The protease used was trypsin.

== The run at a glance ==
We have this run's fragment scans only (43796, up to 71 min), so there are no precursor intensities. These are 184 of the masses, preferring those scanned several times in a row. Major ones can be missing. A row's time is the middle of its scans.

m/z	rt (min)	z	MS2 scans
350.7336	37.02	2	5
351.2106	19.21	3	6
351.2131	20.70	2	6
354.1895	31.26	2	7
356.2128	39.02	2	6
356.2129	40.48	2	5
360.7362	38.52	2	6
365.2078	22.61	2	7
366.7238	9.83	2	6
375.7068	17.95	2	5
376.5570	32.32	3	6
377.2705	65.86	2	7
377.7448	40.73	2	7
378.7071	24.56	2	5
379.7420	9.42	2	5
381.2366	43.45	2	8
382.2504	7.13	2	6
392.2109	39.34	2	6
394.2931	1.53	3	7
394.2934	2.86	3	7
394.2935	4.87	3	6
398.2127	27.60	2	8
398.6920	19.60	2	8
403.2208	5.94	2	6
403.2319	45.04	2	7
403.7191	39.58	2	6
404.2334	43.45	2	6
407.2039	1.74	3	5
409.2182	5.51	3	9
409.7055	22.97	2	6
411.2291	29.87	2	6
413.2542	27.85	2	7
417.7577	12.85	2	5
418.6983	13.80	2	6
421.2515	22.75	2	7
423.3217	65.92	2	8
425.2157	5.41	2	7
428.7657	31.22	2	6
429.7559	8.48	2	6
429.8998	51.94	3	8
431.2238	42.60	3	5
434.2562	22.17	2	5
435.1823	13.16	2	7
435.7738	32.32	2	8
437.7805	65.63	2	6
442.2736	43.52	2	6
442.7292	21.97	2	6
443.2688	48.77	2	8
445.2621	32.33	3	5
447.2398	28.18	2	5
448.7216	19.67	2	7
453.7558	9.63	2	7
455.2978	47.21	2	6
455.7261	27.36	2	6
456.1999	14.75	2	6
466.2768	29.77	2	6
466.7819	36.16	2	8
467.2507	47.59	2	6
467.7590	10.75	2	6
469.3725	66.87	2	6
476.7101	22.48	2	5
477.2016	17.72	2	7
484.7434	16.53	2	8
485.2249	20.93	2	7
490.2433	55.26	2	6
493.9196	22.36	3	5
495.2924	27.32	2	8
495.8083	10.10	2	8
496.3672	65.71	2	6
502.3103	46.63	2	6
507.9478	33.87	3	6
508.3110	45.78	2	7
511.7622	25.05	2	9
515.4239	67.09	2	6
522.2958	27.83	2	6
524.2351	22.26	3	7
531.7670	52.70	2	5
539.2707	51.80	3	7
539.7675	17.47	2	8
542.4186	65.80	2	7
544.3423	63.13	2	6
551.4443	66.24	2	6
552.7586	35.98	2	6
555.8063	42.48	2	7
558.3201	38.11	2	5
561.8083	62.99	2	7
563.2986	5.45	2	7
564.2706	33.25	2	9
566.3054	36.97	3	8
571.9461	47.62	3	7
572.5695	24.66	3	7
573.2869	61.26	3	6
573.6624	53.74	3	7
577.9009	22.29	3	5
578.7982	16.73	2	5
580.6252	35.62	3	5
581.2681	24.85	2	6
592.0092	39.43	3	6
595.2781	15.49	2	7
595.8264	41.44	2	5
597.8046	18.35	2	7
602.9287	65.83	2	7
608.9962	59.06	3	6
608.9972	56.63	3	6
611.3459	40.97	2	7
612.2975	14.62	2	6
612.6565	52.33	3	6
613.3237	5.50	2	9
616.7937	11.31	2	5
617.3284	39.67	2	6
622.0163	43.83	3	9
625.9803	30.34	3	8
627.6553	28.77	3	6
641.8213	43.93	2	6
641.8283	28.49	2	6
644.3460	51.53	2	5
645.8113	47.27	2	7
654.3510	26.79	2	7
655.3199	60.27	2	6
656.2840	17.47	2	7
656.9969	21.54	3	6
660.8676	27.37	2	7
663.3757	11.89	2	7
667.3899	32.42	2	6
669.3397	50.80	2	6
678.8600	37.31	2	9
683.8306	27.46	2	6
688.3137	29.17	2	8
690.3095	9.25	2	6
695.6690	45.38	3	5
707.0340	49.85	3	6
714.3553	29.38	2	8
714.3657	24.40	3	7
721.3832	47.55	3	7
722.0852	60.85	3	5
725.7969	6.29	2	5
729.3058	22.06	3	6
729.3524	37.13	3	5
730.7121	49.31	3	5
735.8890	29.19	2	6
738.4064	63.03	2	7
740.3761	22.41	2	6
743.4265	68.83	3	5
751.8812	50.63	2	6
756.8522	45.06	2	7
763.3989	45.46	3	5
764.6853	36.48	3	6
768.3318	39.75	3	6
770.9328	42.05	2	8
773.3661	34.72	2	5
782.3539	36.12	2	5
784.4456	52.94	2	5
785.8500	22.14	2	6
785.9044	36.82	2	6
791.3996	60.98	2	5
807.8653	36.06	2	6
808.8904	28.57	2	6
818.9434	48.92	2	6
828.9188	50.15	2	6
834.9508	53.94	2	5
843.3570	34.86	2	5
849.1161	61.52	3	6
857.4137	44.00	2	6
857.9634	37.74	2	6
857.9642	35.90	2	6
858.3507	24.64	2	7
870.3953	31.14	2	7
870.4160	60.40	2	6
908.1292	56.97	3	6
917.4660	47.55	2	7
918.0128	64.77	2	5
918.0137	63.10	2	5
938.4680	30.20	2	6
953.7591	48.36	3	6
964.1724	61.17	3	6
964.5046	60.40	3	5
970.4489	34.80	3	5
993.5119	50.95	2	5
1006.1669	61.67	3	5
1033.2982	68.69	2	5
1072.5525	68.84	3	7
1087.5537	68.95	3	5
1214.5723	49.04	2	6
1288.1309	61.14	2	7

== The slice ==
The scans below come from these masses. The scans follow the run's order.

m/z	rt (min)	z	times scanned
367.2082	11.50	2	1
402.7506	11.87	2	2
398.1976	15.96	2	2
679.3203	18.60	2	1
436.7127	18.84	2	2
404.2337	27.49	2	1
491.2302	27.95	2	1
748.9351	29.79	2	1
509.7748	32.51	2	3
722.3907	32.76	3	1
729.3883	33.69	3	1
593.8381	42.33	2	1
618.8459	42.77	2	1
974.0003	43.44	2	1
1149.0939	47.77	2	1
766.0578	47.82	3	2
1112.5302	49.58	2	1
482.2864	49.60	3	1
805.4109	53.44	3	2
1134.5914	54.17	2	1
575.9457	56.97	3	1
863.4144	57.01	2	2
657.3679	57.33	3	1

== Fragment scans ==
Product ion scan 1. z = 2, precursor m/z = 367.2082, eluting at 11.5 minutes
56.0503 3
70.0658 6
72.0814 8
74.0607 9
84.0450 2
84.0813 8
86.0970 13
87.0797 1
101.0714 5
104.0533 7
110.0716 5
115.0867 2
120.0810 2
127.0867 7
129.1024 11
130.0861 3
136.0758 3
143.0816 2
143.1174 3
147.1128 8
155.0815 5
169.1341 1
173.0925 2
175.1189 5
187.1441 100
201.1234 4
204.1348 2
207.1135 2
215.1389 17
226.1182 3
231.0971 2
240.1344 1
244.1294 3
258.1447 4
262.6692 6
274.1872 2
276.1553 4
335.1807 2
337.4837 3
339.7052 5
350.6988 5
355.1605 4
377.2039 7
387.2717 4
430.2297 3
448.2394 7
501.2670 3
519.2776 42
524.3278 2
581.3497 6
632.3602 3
Proposed peptide: TLAATEK (confidence 0.95)
Peak assignments:
  147.1128 y1
  276.1553 y2
  377.2039 y3
  448.2394 y4
  519.2776 y5
  632.3602 y6
  215.1389 b2
  129.1024 y1-18
  130.0861 y1-17
  258.1447 y2-18
  430.2297 y4-18
  501.2670 y5-18
  74.0607 a1
  187.1441 a2
  115.0867 AA-28 internal
  143.0816 AA internal
  155.0815 AT-18 internal
  173.0925 AT internal
  226.1182 AAT-18 internal
  231.0971 TE internal
  244.1294 AAT internal
  84.0450 immonium E-18
  84.0813 immonium K-17
  86.0970 immonium L/I

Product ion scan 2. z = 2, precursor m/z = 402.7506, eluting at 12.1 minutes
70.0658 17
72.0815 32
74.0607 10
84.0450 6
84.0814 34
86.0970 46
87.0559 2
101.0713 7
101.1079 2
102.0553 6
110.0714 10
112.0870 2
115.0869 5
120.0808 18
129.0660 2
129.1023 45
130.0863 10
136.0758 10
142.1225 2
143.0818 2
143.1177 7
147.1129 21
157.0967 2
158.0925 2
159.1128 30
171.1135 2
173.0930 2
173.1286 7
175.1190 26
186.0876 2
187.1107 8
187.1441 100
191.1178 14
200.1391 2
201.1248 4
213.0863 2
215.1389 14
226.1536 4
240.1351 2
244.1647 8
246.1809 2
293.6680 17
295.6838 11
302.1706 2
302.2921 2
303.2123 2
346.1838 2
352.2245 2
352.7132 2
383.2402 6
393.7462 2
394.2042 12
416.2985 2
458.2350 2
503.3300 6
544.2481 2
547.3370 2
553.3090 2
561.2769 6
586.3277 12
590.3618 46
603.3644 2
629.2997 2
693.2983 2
Proposed peptide: TISSIKR (confidence 0.98)
Peak assignments:
  175.1190 y1
  303.2123 y2
  416.2985 y3
  503.3300 y4
  590.3618 y5
  295.6838 y5^2
  352.2245 y6^2
  215.1389 b2
  302.1706 b3
  158.0925 y1-17
  74.0607 a1
  187.1441 a2
  393.7462 prec-18^2
  173.1286 IS-28 internal
  201.1248 IS internal
  84.0814 immonium K-17
  86.0970 immonium L/I
  101.1079 immonium K
  112.0870 immonium R-17

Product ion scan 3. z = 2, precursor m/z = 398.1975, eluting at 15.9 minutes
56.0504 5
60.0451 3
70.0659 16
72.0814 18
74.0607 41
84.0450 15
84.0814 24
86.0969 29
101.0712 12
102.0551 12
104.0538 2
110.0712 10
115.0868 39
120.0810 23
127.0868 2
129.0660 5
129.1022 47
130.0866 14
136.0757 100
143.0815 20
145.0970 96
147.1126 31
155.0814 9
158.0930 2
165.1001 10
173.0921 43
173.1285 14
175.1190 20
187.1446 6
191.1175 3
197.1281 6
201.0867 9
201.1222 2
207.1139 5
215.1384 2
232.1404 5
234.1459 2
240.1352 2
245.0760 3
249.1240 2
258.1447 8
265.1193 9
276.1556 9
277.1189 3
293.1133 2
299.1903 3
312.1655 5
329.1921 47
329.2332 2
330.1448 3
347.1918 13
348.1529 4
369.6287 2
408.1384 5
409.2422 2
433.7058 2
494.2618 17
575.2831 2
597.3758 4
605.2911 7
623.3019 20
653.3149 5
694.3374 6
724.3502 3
Proposed peptide: TAEFAEK (confidence 0.99)
Peak assignments:
  147.1126 y1
  276.1556 y2
  347.1918 y3
  494.2618 y4
  623.3019 y5
  694.3374 y6
  173.0921 b2
  129.1022 y1-18
  130.0866 y1-17
  258.1447 y2-18
  605.2911 y5-18
  155.0814 b2-18
  74.0607 a1
  145.0970 a2
  330.1448 AEF-18 internal
  348.1529 AEF internal
  84.0450 immonium E-18
  84.0814 immonium K-17
  102.0551 immonium E
  120.0810 immonium F

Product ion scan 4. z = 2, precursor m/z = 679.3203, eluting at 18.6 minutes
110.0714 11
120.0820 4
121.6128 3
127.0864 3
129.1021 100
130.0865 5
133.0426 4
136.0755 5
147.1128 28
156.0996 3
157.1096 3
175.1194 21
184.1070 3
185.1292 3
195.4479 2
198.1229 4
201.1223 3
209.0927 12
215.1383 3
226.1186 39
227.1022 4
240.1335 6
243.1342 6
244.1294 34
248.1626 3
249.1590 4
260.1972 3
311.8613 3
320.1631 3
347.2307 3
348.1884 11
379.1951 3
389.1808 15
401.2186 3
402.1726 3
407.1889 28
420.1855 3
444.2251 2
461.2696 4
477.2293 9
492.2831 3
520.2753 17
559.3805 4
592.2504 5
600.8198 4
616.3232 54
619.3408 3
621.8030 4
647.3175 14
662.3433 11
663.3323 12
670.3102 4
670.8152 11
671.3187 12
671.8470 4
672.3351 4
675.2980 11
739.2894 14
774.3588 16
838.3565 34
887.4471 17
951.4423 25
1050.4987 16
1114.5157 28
Proposed peptide: DKYIVM[Oxidation]DENSK (confidence 0.99)
Peak assignments:
  147.1128 y1
  348.1884 y3
  477.2293 y4
  592.2504 y5
  739.2894 y6
  838.3565 y7
  951.4423 y8
  1114.5157 y9
  621.8030 y10^2
  244.1294 b2
  407.1889 b3
  520.2753 b4
  619.3408 b5
  129.1021 y1-18
  130.0865 y1-17
  774.3588 y7-64
  887.4471 y8-64
  226.1186 b2-18
  227.1022 b2-17
  389.1808 b3-18
  379.1951 a3
  492.2831 a4
  647.3175 prec-64^2
  670.3102 prec-18^2
  670.8152 prec-17^2
  136.0755 immonium Y
  671.3187 prec-17^2 M+1

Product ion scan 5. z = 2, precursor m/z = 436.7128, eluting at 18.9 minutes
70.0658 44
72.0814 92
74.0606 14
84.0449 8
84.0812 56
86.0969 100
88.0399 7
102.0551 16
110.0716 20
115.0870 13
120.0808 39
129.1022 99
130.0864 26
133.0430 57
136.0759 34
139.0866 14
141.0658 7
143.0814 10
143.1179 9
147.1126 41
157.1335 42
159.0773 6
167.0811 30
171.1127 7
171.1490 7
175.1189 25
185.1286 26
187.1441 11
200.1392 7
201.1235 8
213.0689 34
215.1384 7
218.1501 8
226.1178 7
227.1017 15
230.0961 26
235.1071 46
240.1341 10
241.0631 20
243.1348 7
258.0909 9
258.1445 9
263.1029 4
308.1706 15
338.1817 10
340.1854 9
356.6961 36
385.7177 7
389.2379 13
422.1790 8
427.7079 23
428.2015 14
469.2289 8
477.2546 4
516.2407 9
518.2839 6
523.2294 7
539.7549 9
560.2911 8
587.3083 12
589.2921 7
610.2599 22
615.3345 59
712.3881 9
Proposed peptide: C[Carbamidomethyl]PPELEK (confidence 0.98)
Peak assignments:
  147.1126 y1
  389.2379 y3
  518.2839 y4
  615.3345 y5
  308.1706 y5^2
  712.3881 y6
  356.6961 y6^2
  258.0909 b2
  129.1022 y1-18
  130.0864 y1-17
  258.1445 y2-18
  133.0430 a1
  230.0961 a2
  427.7079 prec-18^2
  428.2015 prec-17^2
  340.1854 PEL internal
  469.2289 PELE internal
  70.0658 immonium P
  84.0449 immonium E-18
  84.0812 immonium K-17
  86.0969 immonium L/I
  102.0551 immonium E

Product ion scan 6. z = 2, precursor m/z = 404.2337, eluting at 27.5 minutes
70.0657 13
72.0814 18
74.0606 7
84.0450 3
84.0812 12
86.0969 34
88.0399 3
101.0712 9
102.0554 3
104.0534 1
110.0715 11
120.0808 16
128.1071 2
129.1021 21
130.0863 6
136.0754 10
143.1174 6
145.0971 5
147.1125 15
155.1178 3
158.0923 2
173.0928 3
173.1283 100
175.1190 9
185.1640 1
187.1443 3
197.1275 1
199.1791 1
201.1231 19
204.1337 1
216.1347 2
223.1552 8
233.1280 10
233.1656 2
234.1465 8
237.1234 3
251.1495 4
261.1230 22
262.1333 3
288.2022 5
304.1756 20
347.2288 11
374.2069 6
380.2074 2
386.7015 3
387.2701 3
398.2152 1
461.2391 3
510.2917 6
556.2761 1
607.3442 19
Proposed peptide: TVPYISK (confidence 0.85)
Peak assignments:
  147.1125 y1
  234.1465 y2
  347.2288 y3
  510.2917 y4
  607.3442 y5
  304.1756 y5^2
  201.1231 b2
  461.2391 b4
  129.1021 y1-18
  130.0863 y1-17
  216.1347 y2-18
  74.0606 a1
  173.1283 a2
  197.1275 VP internal
  233.1280 PY-28 internal
  261.1230 PY internal
  374.2069 PYI internal
  70.0657 immonium P
  72.0814 immonium V
  84.0812 immonium K-17
  86.0969 immonium L/I
  136.0754 immonium Y

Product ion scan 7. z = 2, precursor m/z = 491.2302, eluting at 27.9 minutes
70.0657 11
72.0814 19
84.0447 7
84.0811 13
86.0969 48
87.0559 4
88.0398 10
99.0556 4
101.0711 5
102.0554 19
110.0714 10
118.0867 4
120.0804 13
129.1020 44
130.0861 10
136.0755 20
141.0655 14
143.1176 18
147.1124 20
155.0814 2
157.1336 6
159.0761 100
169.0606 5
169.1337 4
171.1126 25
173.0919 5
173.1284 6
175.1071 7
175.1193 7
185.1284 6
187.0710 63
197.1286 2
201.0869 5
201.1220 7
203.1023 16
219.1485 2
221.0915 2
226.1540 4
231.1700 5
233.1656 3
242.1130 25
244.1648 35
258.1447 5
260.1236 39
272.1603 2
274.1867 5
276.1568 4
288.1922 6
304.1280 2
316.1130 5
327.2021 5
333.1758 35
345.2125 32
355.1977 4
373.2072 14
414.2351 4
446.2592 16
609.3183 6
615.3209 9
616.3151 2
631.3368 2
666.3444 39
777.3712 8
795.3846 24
Proposed peptide: DAEGYLGEK (confidence 0.99)
Peak assignments:
  147.1124 y1
  276.1568 y2
  333.1758 y3
  446.2592 y4
  609.3183 y5
  666.3444 y6
  795.3846 y7
  187.0710 b2
  316.1130 b3
  129.1020 y1-18
  130.0861 y1-17
  258.1447 y2-18
  777.3712 y7-18
  169.0606 b2-18
  88.0398 a1
  159.0761 a2
  143.1176 LG-28 internal
  171.1126 LG internal
  173.0919 AE-28 internal
  201.0869 AE internal
  221.0915 GY internal
  84.0447 immonium E-18
  84.0811 immonium K-17
  86.0969 immonium L/I
  102.0554 immonium E
  136.0755 immonium Y

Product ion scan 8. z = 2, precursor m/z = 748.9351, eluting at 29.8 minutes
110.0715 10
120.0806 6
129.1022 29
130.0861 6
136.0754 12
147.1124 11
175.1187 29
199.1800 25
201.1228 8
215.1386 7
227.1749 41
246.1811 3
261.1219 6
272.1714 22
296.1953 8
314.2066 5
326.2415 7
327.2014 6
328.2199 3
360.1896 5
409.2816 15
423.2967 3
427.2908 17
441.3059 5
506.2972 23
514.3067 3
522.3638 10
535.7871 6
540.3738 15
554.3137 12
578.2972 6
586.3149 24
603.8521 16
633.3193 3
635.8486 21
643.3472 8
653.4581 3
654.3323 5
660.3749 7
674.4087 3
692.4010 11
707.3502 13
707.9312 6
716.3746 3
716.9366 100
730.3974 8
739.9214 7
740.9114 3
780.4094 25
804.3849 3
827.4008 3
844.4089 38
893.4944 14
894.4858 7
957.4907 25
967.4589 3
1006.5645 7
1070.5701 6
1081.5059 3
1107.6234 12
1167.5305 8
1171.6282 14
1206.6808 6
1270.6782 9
Proposed peptide: ILVTLLHEM[Oxidation]QKR (confidence 0.99)
Peak assignments:
  175.1187 y1
  707.3502 y5
  844.4089 y6
  957.4907 y7
  1070.5701 y8
  535.7871 y8^2
  1171.6282 y9
  586.3149 y9^2
  1270.6782 y10
  635.8486 y10^2
  227.1749 b2
  326.2415 b3
  427.2908 b4
  540.3738 b5
  653.4581 b6
  514.3067 y4-64
  643.3472 y5-64
  780.4094 y6-64
  893.4944 y7-64
  1107.6234 y9-64
  554.3137 y9-64^2
  603.8521 y10-64^2
  409.2816 b4-18
  522.3638 b5-18
  199.1800 a2
  716.9366 prec-64^2
  739.9214 prec-18^2
  201.1228 VT internal
  215.1386 TL internal
  296.1953 LVT-18 internal
  314.2066 LVT internal
  328.2199 TLL internal
  110.0715 immonium H

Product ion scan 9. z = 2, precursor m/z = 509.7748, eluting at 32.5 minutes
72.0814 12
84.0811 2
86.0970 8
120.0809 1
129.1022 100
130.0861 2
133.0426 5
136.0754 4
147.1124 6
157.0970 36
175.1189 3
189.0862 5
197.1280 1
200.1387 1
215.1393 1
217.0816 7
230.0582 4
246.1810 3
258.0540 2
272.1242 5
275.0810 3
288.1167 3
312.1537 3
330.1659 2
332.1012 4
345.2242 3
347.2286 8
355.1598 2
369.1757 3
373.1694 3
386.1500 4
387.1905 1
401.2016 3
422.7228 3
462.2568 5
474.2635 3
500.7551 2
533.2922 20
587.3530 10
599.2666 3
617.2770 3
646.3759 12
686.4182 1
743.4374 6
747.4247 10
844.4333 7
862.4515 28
Proposed peptide: GVDTLADTVK (confidence 0.99)
Peak assignments:
  147.1124 y1
  246.1810 y2
  347.2286 y3
  462.2568 y4
  533.2922 y5
  646.3759 y6
  747.4247 y7
  862.4515 y8
  157.0970 b2
  272.1242 b3
  373.1694 b4
  130.0861 y1-17
  844.4333 y8-18
  422.7228 y8-18^2
  355.1598 b4-18
  129.1022 a2
  189.0862 DT-28 internal
  197.1280 TL-18 internal
  215.1393 TL internal
  217.0816 DT internal
  288.1167 ADT internal
  312.1537 DTL-18 internal
  330.1659 DTL internal
  401.2016 DTLA internal
  72.0814 immonium V
  84.0811 immonium K-17
  86.0970 immonium L/I
Likely co-fragmented peptide: C[Carbamidomethyl]NGVLEGIR, 2+, precursor 509.26. Ions: y1 175.1189, b2 275.0810, b3 332.1012, y3 345.2242, y4 474.2635, y5 587.3530, y6 686.4182, y7 743.4374

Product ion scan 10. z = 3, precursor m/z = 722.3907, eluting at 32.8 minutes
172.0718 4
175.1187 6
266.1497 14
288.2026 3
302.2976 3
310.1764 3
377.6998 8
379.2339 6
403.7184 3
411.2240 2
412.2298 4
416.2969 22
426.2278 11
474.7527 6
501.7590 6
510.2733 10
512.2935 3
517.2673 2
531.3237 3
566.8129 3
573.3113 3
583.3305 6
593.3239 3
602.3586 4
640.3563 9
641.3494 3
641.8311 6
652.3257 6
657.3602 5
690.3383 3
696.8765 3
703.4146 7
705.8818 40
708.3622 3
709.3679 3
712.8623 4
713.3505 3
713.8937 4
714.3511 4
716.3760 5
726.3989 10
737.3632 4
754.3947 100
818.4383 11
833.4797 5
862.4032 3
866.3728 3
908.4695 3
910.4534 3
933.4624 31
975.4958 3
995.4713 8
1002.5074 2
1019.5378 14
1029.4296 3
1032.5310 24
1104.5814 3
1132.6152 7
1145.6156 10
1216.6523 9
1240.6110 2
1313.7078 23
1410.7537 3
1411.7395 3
Proposed peptide: RGIGAGAGNPPALVDDTADIRK selected as M+1 (confidence 0.99)
Peak assignments:
  416.2969 y3
  531.3237 y4
  602.3586 y5
  703.4146 y6
  818.4383 y7
  933.4624 y8
  1032.5310 y9
  1145.6156 y10
  573.3113 y10^2
  1216.6523 y11
  1313.7078 y12
  657.3602 y12^2
  1410.7537 y13
  705.8818 y13^2
  512.2935 b6
  583.3305 b7
  640.3563 b8
  754.3947 b9
  377.6998 b9^2
  426.2278 b10^2
  474.7527 b11^2
  1019.5378 b12
  510.2733 b12^2
  1132.6152 b13
  566.8129 b13^2
  696.8765 y13-18^2
  737.3632 b9-17
  1002.5074 b12-17
  501.7590 b12-17^2
  726.3989 a9
  716.3760 prec-17^3
  172.0718 GN internal
  266.1497 PPA internal
  379.2339 PPAL internal

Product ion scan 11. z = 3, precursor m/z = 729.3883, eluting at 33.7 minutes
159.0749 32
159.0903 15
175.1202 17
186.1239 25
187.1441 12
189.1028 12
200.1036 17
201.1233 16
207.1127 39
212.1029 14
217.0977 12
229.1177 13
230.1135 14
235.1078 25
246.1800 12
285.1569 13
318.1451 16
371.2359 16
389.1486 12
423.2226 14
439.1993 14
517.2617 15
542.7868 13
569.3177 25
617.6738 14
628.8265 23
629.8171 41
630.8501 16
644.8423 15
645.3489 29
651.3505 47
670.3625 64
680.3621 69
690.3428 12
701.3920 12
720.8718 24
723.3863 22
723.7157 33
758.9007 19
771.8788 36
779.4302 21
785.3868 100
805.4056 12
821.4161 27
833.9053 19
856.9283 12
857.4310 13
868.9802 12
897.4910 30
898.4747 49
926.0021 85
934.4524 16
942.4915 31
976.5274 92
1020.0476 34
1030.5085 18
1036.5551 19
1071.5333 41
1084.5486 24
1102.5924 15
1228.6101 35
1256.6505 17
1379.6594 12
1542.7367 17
Proposed peptide: FSTGGSKRPAIWIDTGIHSR (confidence 0.99)
Peak assignments:
  175.1202 y1
  569.3177 y5
  285.1569 y5^2
  670.3625 y6
  785.3868 y7
  898.4747 y8
  1084.5486 y9
  542.7868 y9^2
  868.9802 y15^2
  897.4910 y16^2
  926.0021 y17^2
  617.6738 y17^3
  976.5274 y18^2
  651.3505 y18^3
  1020.0476 y19^2
  680.3621 y19^3
  235.1078 b2
  821.4161 b8
  1102.5924 b11
  644.8423 b12^2
  701.3920 b13^2
  758.9007 b14^2
  217.0977 b2-18
  318.1451 b3-18
  207.1127 a2
  723.3863 prec-18^3
  723.7157 prec-17^3
  159.0749 TG internal
  201.1233 ID-28 internal
  229.1177 ID internal
  159.0903 immonium W

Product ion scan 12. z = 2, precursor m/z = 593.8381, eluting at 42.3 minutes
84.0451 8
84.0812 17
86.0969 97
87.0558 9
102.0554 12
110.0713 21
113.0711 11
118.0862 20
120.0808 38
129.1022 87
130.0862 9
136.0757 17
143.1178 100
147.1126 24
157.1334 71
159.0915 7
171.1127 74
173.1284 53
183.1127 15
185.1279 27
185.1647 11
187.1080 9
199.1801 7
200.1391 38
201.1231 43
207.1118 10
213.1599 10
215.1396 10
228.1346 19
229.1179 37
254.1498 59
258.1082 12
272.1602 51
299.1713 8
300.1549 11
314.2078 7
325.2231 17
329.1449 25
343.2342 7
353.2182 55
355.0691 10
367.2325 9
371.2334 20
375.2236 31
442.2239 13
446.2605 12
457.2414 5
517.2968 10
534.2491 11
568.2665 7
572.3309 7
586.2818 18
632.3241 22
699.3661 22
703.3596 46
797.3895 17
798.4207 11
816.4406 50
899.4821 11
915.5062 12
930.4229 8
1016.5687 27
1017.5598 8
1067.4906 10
Proposed peptide: AVTVIADAAKEV (confidence 0.99)
Peak assignments:
  118.0862 y1
  375.2236 y3
  446.2605 y4
  517.2968 y5
  632.3241 y6
  703.3596 y7
  816.4406 y8
  915.5062 y9
  1016.5687 y10
  171.1127 b2
  272.1602 b3
  229.1179 y2-18
  254.1498 b3-18
  353.2182 b4-18
  143.1178 a2
  157.1334 IA-28 internal
  173.1284 VT-28 internal
  183.1127 VT-18 internal
  185.1279 IA internal
  185.1647 VI-28 internal
  200.1391 AK internal
  201.1231 VT internal
  213.1599 VI internal
  258.1082 ADA internal
  300.1549 IAD internal
  314.2078 TVI internal
  329.1449 ADAA internal
  84.0451 immonium E-18
  84.0812 immonium K-17
  86.0969 immonium L/I
  102.0554 immonium E

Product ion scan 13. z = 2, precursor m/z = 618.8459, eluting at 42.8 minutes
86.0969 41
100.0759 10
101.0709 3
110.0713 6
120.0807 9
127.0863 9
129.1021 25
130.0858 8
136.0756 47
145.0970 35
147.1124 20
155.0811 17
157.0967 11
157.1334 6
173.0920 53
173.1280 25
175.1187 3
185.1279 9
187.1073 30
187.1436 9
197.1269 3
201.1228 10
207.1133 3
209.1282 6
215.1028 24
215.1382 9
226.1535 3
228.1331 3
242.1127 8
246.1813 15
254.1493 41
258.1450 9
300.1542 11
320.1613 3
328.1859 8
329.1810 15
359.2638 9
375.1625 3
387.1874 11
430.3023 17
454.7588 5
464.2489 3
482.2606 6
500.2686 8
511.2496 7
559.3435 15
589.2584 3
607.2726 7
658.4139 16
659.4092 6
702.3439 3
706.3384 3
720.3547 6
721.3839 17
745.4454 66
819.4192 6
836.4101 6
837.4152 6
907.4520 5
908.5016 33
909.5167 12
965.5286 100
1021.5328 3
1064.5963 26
Proposed peptide: ATVGYSVEAIVK (confidence 0.99)
Peak assignments:
  147.1124 y1
  246.1813 y2
  359.2638 y3
  430.3023 y4
  559.3435 y5
  658.4139 y6
  745.4454 y7
  908.5016 y8
  454.7588 y8^2
  965.5286 y9
  1064.5963 y10
  173.0920 b2
  329.1810 b4
  129.1021 y1-18
  130.0858 y1-17
  155.0811 b2-18
  254.1493 b3-18
  145.0970 a2
  157.0967 VG internal
  157.1334 AI-28 internal
  173.1280 TV-28 internal
  185.1279 AI internal
  187.1073 SV internal
  201.1228 TV internal
  258.1450 TVG internal
  300.1542 VEA internal
  320.1613 VGY internal
  387.1874 SVEA internal
  86.0969 immonium L/I
  136.0756 immonium Y

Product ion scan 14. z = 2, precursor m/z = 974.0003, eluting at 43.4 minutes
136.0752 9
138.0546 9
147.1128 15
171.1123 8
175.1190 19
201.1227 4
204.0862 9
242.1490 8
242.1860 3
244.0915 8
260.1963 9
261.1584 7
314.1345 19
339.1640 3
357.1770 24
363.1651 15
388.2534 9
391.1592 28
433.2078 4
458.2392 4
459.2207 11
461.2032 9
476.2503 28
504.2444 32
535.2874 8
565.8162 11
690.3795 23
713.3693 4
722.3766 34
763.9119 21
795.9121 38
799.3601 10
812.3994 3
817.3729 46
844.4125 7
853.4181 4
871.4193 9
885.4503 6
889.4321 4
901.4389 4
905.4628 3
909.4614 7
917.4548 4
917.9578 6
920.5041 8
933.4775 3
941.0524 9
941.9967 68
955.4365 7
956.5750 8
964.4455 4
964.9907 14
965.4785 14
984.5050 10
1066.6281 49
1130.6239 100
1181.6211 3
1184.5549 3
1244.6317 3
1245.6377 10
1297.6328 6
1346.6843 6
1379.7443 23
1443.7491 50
Proposed peptide: IGADFPTDPKEQLM[Oxidation]GAIK (confidence 0.99)
Peak assignments:
  147.1128 y1
  260.1963 y2
  388.2534 y4
  535.2874 y5
  905.4628 y8
  1130.6239 y10
  565.8162 y10^2
  1245.6377 y11
  1346.6843 y12
  1443.7491 y13
  722.3766 y13^2
  795.9121 y14^2
  853.4181 y15^2
  917.4548 y17^2
  171.1123 b2
  242.1490 b3
  357.1770 b4
  504.2444 b5
  817.3729 b8
  844.4125 b16^2
  242.1860 y2-18
  1066.6281 y10-64
  1379.7443 y13-64
  690.3795 y13-64^2
  713.3693 y13-18^2
  763.9119 y14-64^2
  885.4503 y17-64^2
  339.1640 b4-18
  799.3601 b8-18
  476.2503 a5
  941.9967 prec-64^2
  964.9907 prec-18^2
  965.4785 prec-17^2
  244.0915 GAD internal
  314.1345 PTD internal
  391.1592 GADF internal
  461.2032 DFPT internal
  917.9578 y17^2 M+1

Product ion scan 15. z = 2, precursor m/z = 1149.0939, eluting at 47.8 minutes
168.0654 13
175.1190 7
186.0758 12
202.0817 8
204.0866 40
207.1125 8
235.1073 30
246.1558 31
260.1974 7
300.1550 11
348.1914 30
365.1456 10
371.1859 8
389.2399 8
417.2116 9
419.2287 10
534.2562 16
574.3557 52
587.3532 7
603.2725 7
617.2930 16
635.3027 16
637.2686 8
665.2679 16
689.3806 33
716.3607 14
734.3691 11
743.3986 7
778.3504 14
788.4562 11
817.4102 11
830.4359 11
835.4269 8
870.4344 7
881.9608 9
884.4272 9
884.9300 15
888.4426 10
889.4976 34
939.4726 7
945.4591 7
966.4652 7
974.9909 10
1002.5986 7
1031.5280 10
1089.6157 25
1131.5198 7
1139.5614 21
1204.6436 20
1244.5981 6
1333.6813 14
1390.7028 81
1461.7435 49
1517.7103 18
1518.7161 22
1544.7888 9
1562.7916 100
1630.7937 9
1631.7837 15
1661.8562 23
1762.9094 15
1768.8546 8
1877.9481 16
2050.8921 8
Proposed peptide: YALADTVTAGEDSITVDGKEIK selected as M+1 (confidence 0.90)
Peak assignments:
  260.1974 y2
  389.2399 y3
  574.3557 y5
  689.3806 y6
  788.4562 y7
  889.4976 y8
  1089.6157 y10
  1204.6436 y11
  1333.6813 y12
  1390.7028 y13
  1461.7435 y14
  1562.7916 y15
  1661.8562 y16
  1762.9094 y17
  881.9608 y17^2
  1877.9481 y18
  939.4726 y18^2
  974.9909 y19^2
  1031.5280 y20^2
  235.1073 b2
  348.1914 b3
  419.2287 b4
  534.2562 b5
  635.3027 b6
  734.3691 b7
  835.4269 b8
  1544.7888 y15-18
  966.4652 y19-17^2
  617.2930 b6-18
  716.3607 b7-18
  817.4102 b8-18
  888.4426 b9-18
  945.4591 b10-18
  207.1125 a2
  300.1550 LAD internal

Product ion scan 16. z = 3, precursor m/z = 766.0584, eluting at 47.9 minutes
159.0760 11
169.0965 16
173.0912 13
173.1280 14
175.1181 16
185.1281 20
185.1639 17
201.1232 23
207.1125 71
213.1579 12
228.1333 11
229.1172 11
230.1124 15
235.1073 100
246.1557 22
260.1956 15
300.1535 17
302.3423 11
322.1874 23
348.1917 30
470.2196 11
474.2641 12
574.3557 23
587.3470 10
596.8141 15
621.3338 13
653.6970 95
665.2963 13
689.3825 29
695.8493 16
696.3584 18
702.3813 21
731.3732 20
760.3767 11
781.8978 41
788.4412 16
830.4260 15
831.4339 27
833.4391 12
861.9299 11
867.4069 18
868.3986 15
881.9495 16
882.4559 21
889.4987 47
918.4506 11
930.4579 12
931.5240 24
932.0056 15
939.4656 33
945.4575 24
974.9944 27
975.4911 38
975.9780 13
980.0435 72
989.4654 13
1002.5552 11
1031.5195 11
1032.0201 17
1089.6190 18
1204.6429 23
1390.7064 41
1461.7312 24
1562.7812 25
Proposed peptide: YALADTVTAGEDSITVDGKEIK (confidence 0.99)
Peak assignments:
  260.1956 y2
  574.3557 y5
  689.3825 y6
  788.4412 y7
  889.4987 y8
  1089.6190 y10
  1204.6429 y11
  1390.7064 y13
  695.8493 y13^2
  1461.7312 y14
  731.3732 y14^2
  1562.7812 y15
  781.8978 y15^2
  831.4339 y16^2
  881.9495 y17^2
  939.4656 y18^2
  974.9944 y19^2
  1031.5195 y20^2
  235.1073 b2
  348.1917 b3
  930.4579 y18-18^2
  945.4575 b10-18
  207.1125 a2
  760.3767 prec-17^3
  173.0912 TA internal
  173.1280 TV-28 internal
  185.1281 AL internal
  201.1232 TV internal
  230.1124 TAG internal
  300.1535 LAD internal
  882.4559 y17^2 M+1
  975.4911 y19^2 M+1
  1032.0201 y20^2 M+1

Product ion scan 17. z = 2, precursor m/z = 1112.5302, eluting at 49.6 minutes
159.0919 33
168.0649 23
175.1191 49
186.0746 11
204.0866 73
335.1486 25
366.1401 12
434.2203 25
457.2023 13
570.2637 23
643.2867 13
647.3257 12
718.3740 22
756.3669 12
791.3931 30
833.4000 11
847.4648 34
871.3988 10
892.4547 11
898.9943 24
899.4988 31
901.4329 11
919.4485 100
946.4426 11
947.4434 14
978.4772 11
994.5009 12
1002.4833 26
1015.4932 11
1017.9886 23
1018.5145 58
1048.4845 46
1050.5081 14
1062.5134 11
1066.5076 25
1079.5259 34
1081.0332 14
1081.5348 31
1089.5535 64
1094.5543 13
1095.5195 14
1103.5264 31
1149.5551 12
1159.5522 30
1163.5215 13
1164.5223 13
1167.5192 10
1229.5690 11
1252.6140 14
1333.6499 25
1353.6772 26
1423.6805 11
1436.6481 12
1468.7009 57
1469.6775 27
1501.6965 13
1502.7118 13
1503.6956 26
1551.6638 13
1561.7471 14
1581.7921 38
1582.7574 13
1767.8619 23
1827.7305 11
Proposed peptide: AAGQEWLDTYAVGATNGAATEK (confidence 0.90)
Peak assignments:
  791.3931 y8
  919.4485 y10
  1018.5145 y11
  1089.5535 y12
  1252.6140 y13
  1353.6772 y14
  1468.7009 y15
  1581.7921 y16
  1767.8619 y17
  457.2023 b5
  643.2867 b6
  756.3669 b7
  871.3988 b8
  901.4329 y10-18
  1103.5264 prec-18^2
  159.0919 immonium W

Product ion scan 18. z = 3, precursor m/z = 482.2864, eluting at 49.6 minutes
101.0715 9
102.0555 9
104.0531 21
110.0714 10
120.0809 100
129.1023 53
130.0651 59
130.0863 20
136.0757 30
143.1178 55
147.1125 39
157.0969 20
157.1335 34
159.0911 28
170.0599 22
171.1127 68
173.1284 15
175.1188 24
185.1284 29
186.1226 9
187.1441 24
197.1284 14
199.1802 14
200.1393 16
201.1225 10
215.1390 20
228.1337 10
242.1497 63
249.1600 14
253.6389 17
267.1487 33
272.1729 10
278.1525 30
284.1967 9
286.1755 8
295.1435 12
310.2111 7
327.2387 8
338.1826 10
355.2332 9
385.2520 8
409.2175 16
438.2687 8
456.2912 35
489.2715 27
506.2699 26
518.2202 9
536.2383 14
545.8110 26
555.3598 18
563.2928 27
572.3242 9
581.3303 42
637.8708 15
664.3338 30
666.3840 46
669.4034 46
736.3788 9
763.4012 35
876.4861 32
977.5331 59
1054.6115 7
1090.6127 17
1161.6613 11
Proposed peptide: LGLALTLVKEEMK (confidence 0.99)
Peak assignments:
  147.1125 y1
  278.1525 y2
  536.2383 y4
  664.3338 y5
  763.4012 y6
  876.4861 y7
  977.5331 y8
  489.2715 y8^2
  1090.6127 y9
  545.8110 y9^2
  1161.6613 y10
  581.3303 y10^2
  637.8708 y11^2
  666.3840 y12^2
  171.1127 b2
  284.1967 b3
  355.2332 b4
  129.1023 y1-18
  130.0863 y1-17
  572.3242 y10-18^2
  143.1178 a2
  327.2387 a4
  242.1497 GLA internal
  286.1755 ALT internal
  102.0555 immonium E
  104.0531 immonium M

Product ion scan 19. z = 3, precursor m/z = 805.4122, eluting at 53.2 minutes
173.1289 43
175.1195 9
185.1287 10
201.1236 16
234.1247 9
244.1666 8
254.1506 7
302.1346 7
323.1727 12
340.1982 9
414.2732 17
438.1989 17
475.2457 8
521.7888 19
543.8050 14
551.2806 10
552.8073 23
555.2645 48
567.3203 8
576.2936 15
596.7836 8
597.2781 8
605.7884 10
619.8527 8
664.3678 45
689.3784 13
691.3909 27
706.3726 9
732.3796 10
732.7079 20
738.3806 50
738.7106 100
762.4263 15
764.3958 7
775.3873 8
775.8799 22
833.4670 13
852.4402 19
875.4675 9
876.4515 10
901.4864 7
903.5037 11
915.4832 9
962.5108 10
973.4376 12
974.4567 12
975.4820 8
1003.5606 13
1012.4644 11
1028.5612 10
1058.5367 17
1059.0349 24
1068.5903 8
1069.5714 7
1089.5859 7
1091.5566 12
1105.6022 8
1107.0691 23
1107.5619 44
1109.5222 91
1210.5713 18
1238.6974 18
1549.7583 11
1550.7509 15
Proposed peptide: unidentified

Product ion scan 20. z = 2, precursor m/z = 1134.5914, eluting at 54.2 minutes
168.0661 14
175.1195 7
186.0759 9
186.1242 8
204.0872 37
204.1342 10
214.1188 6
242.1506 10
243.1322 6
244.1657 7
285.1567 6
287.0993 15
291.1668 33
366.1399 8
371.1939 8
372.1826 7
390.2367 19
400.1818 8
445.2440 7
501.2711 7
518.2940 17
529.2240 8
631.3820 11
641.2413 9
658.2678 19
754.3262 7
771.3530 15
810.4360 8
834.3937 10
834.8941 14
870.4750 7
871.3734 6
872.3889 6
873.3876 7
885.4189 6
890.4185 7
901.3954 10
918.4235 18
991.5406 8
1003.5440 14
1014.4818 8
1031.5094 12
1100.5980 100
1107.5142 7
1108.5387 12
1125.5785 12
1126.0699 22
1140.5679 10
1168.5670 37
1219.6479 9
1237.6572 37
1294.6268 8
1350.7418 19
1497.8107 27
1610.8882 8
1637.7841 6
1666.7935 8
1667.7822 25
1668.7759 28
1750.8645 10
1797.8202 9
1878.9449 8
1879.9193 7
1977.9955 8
Proposed peptide: NGDLEEIFLHPGESVIQVSGK (confidence 0.90)
Peak assignments:
  204.1342 y2
  291.1668 y3
  390.2367 y4
  518.2940 y5
  631.3820 y6
  1003.5440 y10
  1100.5980 y11
  1237.6572 y12
  1350.7418 y13
  1497.8107 y14
  1610.8882 y15
  870.4750 y16^2
  991.5406 y18^2
  287.0993 b3
  400.1818 b4
  529.2240 b5
  658.2678 b6
  771.3530 b7
  918.4235 b8
  1031.5094 b9
  1168.5670 b10
  1637.7841 b15
  1750.8645 b16
  1977.9955 b18
  186.1242 y2-18
  501.2711 y5-17
  1219.6479 y12-18
  641.2413 b6-17
  754.3262 b7-17
  901.3954 b8-17
  1014.4818 b9-17
  1140.5679 a10
  1125.5785 prec-18^2
  1126.0699 prec-17^2
  242.1506 IQ internal
  243.1322 LE internal

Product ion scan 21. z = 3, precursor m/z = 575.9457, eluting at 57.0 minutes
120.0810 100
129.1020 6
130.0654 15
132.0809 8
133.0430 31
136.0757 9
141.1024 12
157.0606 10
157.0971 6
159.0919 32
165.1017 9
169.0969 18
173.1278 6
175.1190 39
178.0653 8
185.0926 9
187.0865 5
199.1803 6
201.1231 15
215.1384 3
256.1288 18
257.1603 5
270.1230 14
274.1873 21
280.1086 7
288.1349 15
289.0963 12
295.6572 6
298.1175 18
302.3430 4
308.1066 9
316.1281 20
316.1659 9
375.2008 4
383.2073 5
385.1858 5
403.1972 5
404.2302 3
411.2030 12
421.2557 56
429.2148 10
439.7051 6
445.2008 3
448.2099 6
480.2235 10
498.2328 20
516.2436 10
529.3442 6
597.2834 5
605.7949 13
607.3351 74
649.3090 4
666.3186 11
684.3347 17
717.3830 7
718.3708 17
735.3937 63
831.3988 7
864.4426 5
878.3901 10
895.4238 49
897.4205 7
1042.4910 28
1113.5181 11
Proposed peptide: EWISPAFC[Carbamidomethyl]QWFVR (confidence 0.99)
Peak assignments:
  175.1190 y1
  274.1873 y2
  421.2557 y3
  607.3351 y4
  735.3937 y5
  895.4238 y6
  1042.4910 y7
  605.7949 y9^2
  649.3090 y10^2
  316.1281 b2
  429.2148 b3
  516.2436 b4
  684.3347 b6
  831.3988 b7
  257.1603 y2-17
  404.2302 y3-17
  295.6572 y4-17^2
  718.3708 y5-17
  878.3901 y6-17
  439.7051 y6-17^2
  597.2834 y9-17^2
  298.1175 b2-18
  411.2030 b3-18
  498.2328 b4-18
  666.3186 b6-18
  288.1349 a2
  141.1024 PA-28 internal
  157.0971 SP-28 internal
  169.0969 PA internal
  173.1278 IS-28 internal
  185.0926 SP internal
  201.1231 IS internal
  256.1288 SPA internal
  289.0963 C[Carbamidomethyl]Q internal
  308.1066 FC[Carbamidomethyl] internal
  316.1659 PAF internal
  403.1972 SPAF internal
  120.0810 immonium F
  133.0430 immonium C(cam)
  159.0919 immonium W

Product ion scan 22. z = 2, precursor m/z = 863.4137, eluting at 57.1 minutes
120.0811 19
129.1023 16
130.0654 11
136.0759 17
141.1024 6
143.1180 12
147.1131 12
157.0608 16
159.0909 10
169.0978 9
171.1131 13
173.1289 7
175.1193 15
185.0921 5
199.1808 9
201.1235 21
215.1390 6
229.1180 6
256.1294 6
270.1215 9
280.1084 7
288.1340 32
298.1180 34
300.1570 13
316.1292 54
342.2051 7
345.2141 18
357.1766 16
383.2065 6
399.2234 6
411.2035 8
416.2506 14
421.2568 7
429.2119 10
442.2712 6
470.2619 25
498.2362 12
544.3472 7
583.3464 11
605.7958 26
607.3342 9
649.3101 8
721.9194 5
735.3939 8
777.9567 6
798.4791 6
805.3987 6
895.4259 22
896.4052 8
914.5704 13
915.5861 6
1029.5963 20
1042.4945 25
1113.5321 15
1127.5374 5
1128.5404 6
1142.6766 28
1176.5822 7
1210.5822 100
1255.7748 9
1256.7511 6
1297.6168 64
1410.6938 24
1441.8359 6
Same neutral mass as scan 21, at another charge and at about the same time. Shared peaks include that scan's y1, y3, y4, y5, y6, y7, y9^2 and y10^2.
Proposed peptide: EWISPAFC[Carbamidomethyl]QWFVR (confidence 0.99)
Peak assignments:
  175.1193 y1
  421.2568 y3
  607.3342 y4
  735.3939 y5
  895.4259 y6
  1042.4945 y7
  1113.5321 y8
  1210.5822 y9
  605.7958 y9^2
  1297.6168 y10
  649.3101 y10^2
  1410.6938 y11
  316.1292 b2
  429.2119 b3
  298.1180 b2-18
  411.2035 b3-18
  498.2362 b4-18
  288.1340 a2
  141.1024 PA-28 internal
  169.0978 PA internal
  173.1289 IS-28 internal
  185.0921 SP internal
  201.1235 IS internal
  256.1294 SPA internal
  120.0811 immonium F
  159.0909 immonium W
Likely co-fragmented peptide: GIIDAILDGSILKAPTK, 2+, precursor 863.01. Ions: y1 147.1131, b2 171.1131, y3 345.2141, b4 399.2234, y4 416.2506, b5 470.2619, y5 544.3472, b6 583.3464, y9 914.5704, y10 1029.5963, y11 1142.6766, y14 1441.8359

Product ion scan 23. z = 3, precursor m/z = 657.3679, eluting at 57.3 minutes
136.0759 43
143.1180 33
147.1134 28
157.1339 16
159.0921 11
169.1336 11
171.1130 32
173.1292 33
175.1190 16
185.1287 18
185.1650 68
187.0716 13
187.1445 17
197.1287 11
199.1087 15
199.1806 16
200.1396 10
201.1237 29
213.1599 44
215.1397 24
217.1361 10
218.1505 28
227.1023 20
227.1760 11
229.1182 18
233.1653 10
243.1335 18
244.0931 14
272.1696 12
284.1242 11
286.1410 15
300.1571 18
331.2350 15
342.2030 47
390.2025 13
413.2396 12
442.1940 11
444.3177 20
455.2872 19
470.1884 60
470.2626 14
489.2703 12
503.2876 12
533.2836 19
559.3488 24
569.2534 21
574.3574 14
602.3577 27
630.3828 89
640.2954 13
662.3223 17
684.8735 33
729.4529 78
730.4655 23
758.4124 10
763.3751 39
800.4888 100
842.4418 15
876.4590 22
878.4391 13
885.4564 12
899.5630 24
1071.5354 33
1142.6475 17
Proposed peptide: LVELFPEGGEVAVADLIAK (confidence 0.99)
Peak assignments:
  147.1134 y1
  218.1505 y2
  331.2350 y3
  444.3177 y4
  559.3488 y5
  630.3828 y6
  729.4529 y7
  800.4888 y8
  899.5630 y9
  1142.6475 y12
  684.8735 y14^2
  758.4124 y15^2
  213.1599 b2
  342.2030 b3
  455.2872 b4
  602.3577 b5
  1071.5354 b10
  200.1396 y2-18
  201.1237 y2-17
  185.1650 a2
  574.3574 a5
  143.1180 VA-28 internal
  157.1339 IA-28 internal
  171.1130 VA internal
  185.1287 IA internal
  187.0716 EG internal
  199.1087 PE-28 internal
  199.1806 LI-28 internal
  215.1397 EL-28 internal
  227.1023 PE internal
  227.1760 LI internal
  229.1182 VE internal
  243.1335 EL internal
  244.0931 EGG internal
  284.1242 PEG internal
  286.1410 GEV internal
  300.1571 EVA internal
  390.2025 ELF internal
  413.2396 ADLI internal
  470.1884 PEGGE internal
  489.2703 VELF internal

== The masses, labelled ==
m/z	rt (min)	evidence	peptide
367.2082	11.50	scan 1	TLAATEK
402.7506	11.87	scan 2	TISSIKR
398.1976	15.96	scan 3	TAEFAEK
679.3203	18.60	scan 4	DKYIVM[Oxidation]DENSK
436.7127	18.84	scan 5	C[Carbamidomethyl]PPELEK
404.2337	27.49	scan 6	TVPYISK
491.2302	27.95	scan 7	DAEGYLGEK
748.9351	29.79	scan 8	ILVTLLHEM[Oxidation]QKR
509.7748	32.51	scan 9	GVDTLADTVK
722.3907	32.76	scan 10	RGIGAGAGNPPALVDDTADIRK selected as M+1
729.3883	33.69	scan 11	FSTGGSKRPAIWIDTGIHSR
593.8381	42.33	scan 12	AVTVIADAAKEV
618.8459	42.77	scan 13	ATVGYSVEAIVK
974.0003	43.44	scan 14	IGADFPTDPKEQLM[Oxidation]GAIK
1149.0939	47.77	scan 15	YALADTVTAGEDSITVDGKEIK selected as M+1
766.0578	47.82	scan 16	YALADTVTAGEDSITVDGKEIK
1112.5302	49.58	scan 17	AAGQEWLDTYAVGATNGAATEK
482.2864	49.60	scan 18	LGLALTLVKEEMK
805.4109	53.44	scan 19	no label
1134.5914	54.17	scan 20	NGDLEEIFLHPGESVIQVSGK
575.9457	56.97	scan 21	EWISPAFC[Carbamidomethyl]QWFVR
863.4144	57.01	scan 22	EWISPAFC[Carbamidomethyl]QWFVR
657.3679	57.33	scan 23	LVELFPEGGEVAVADLIAK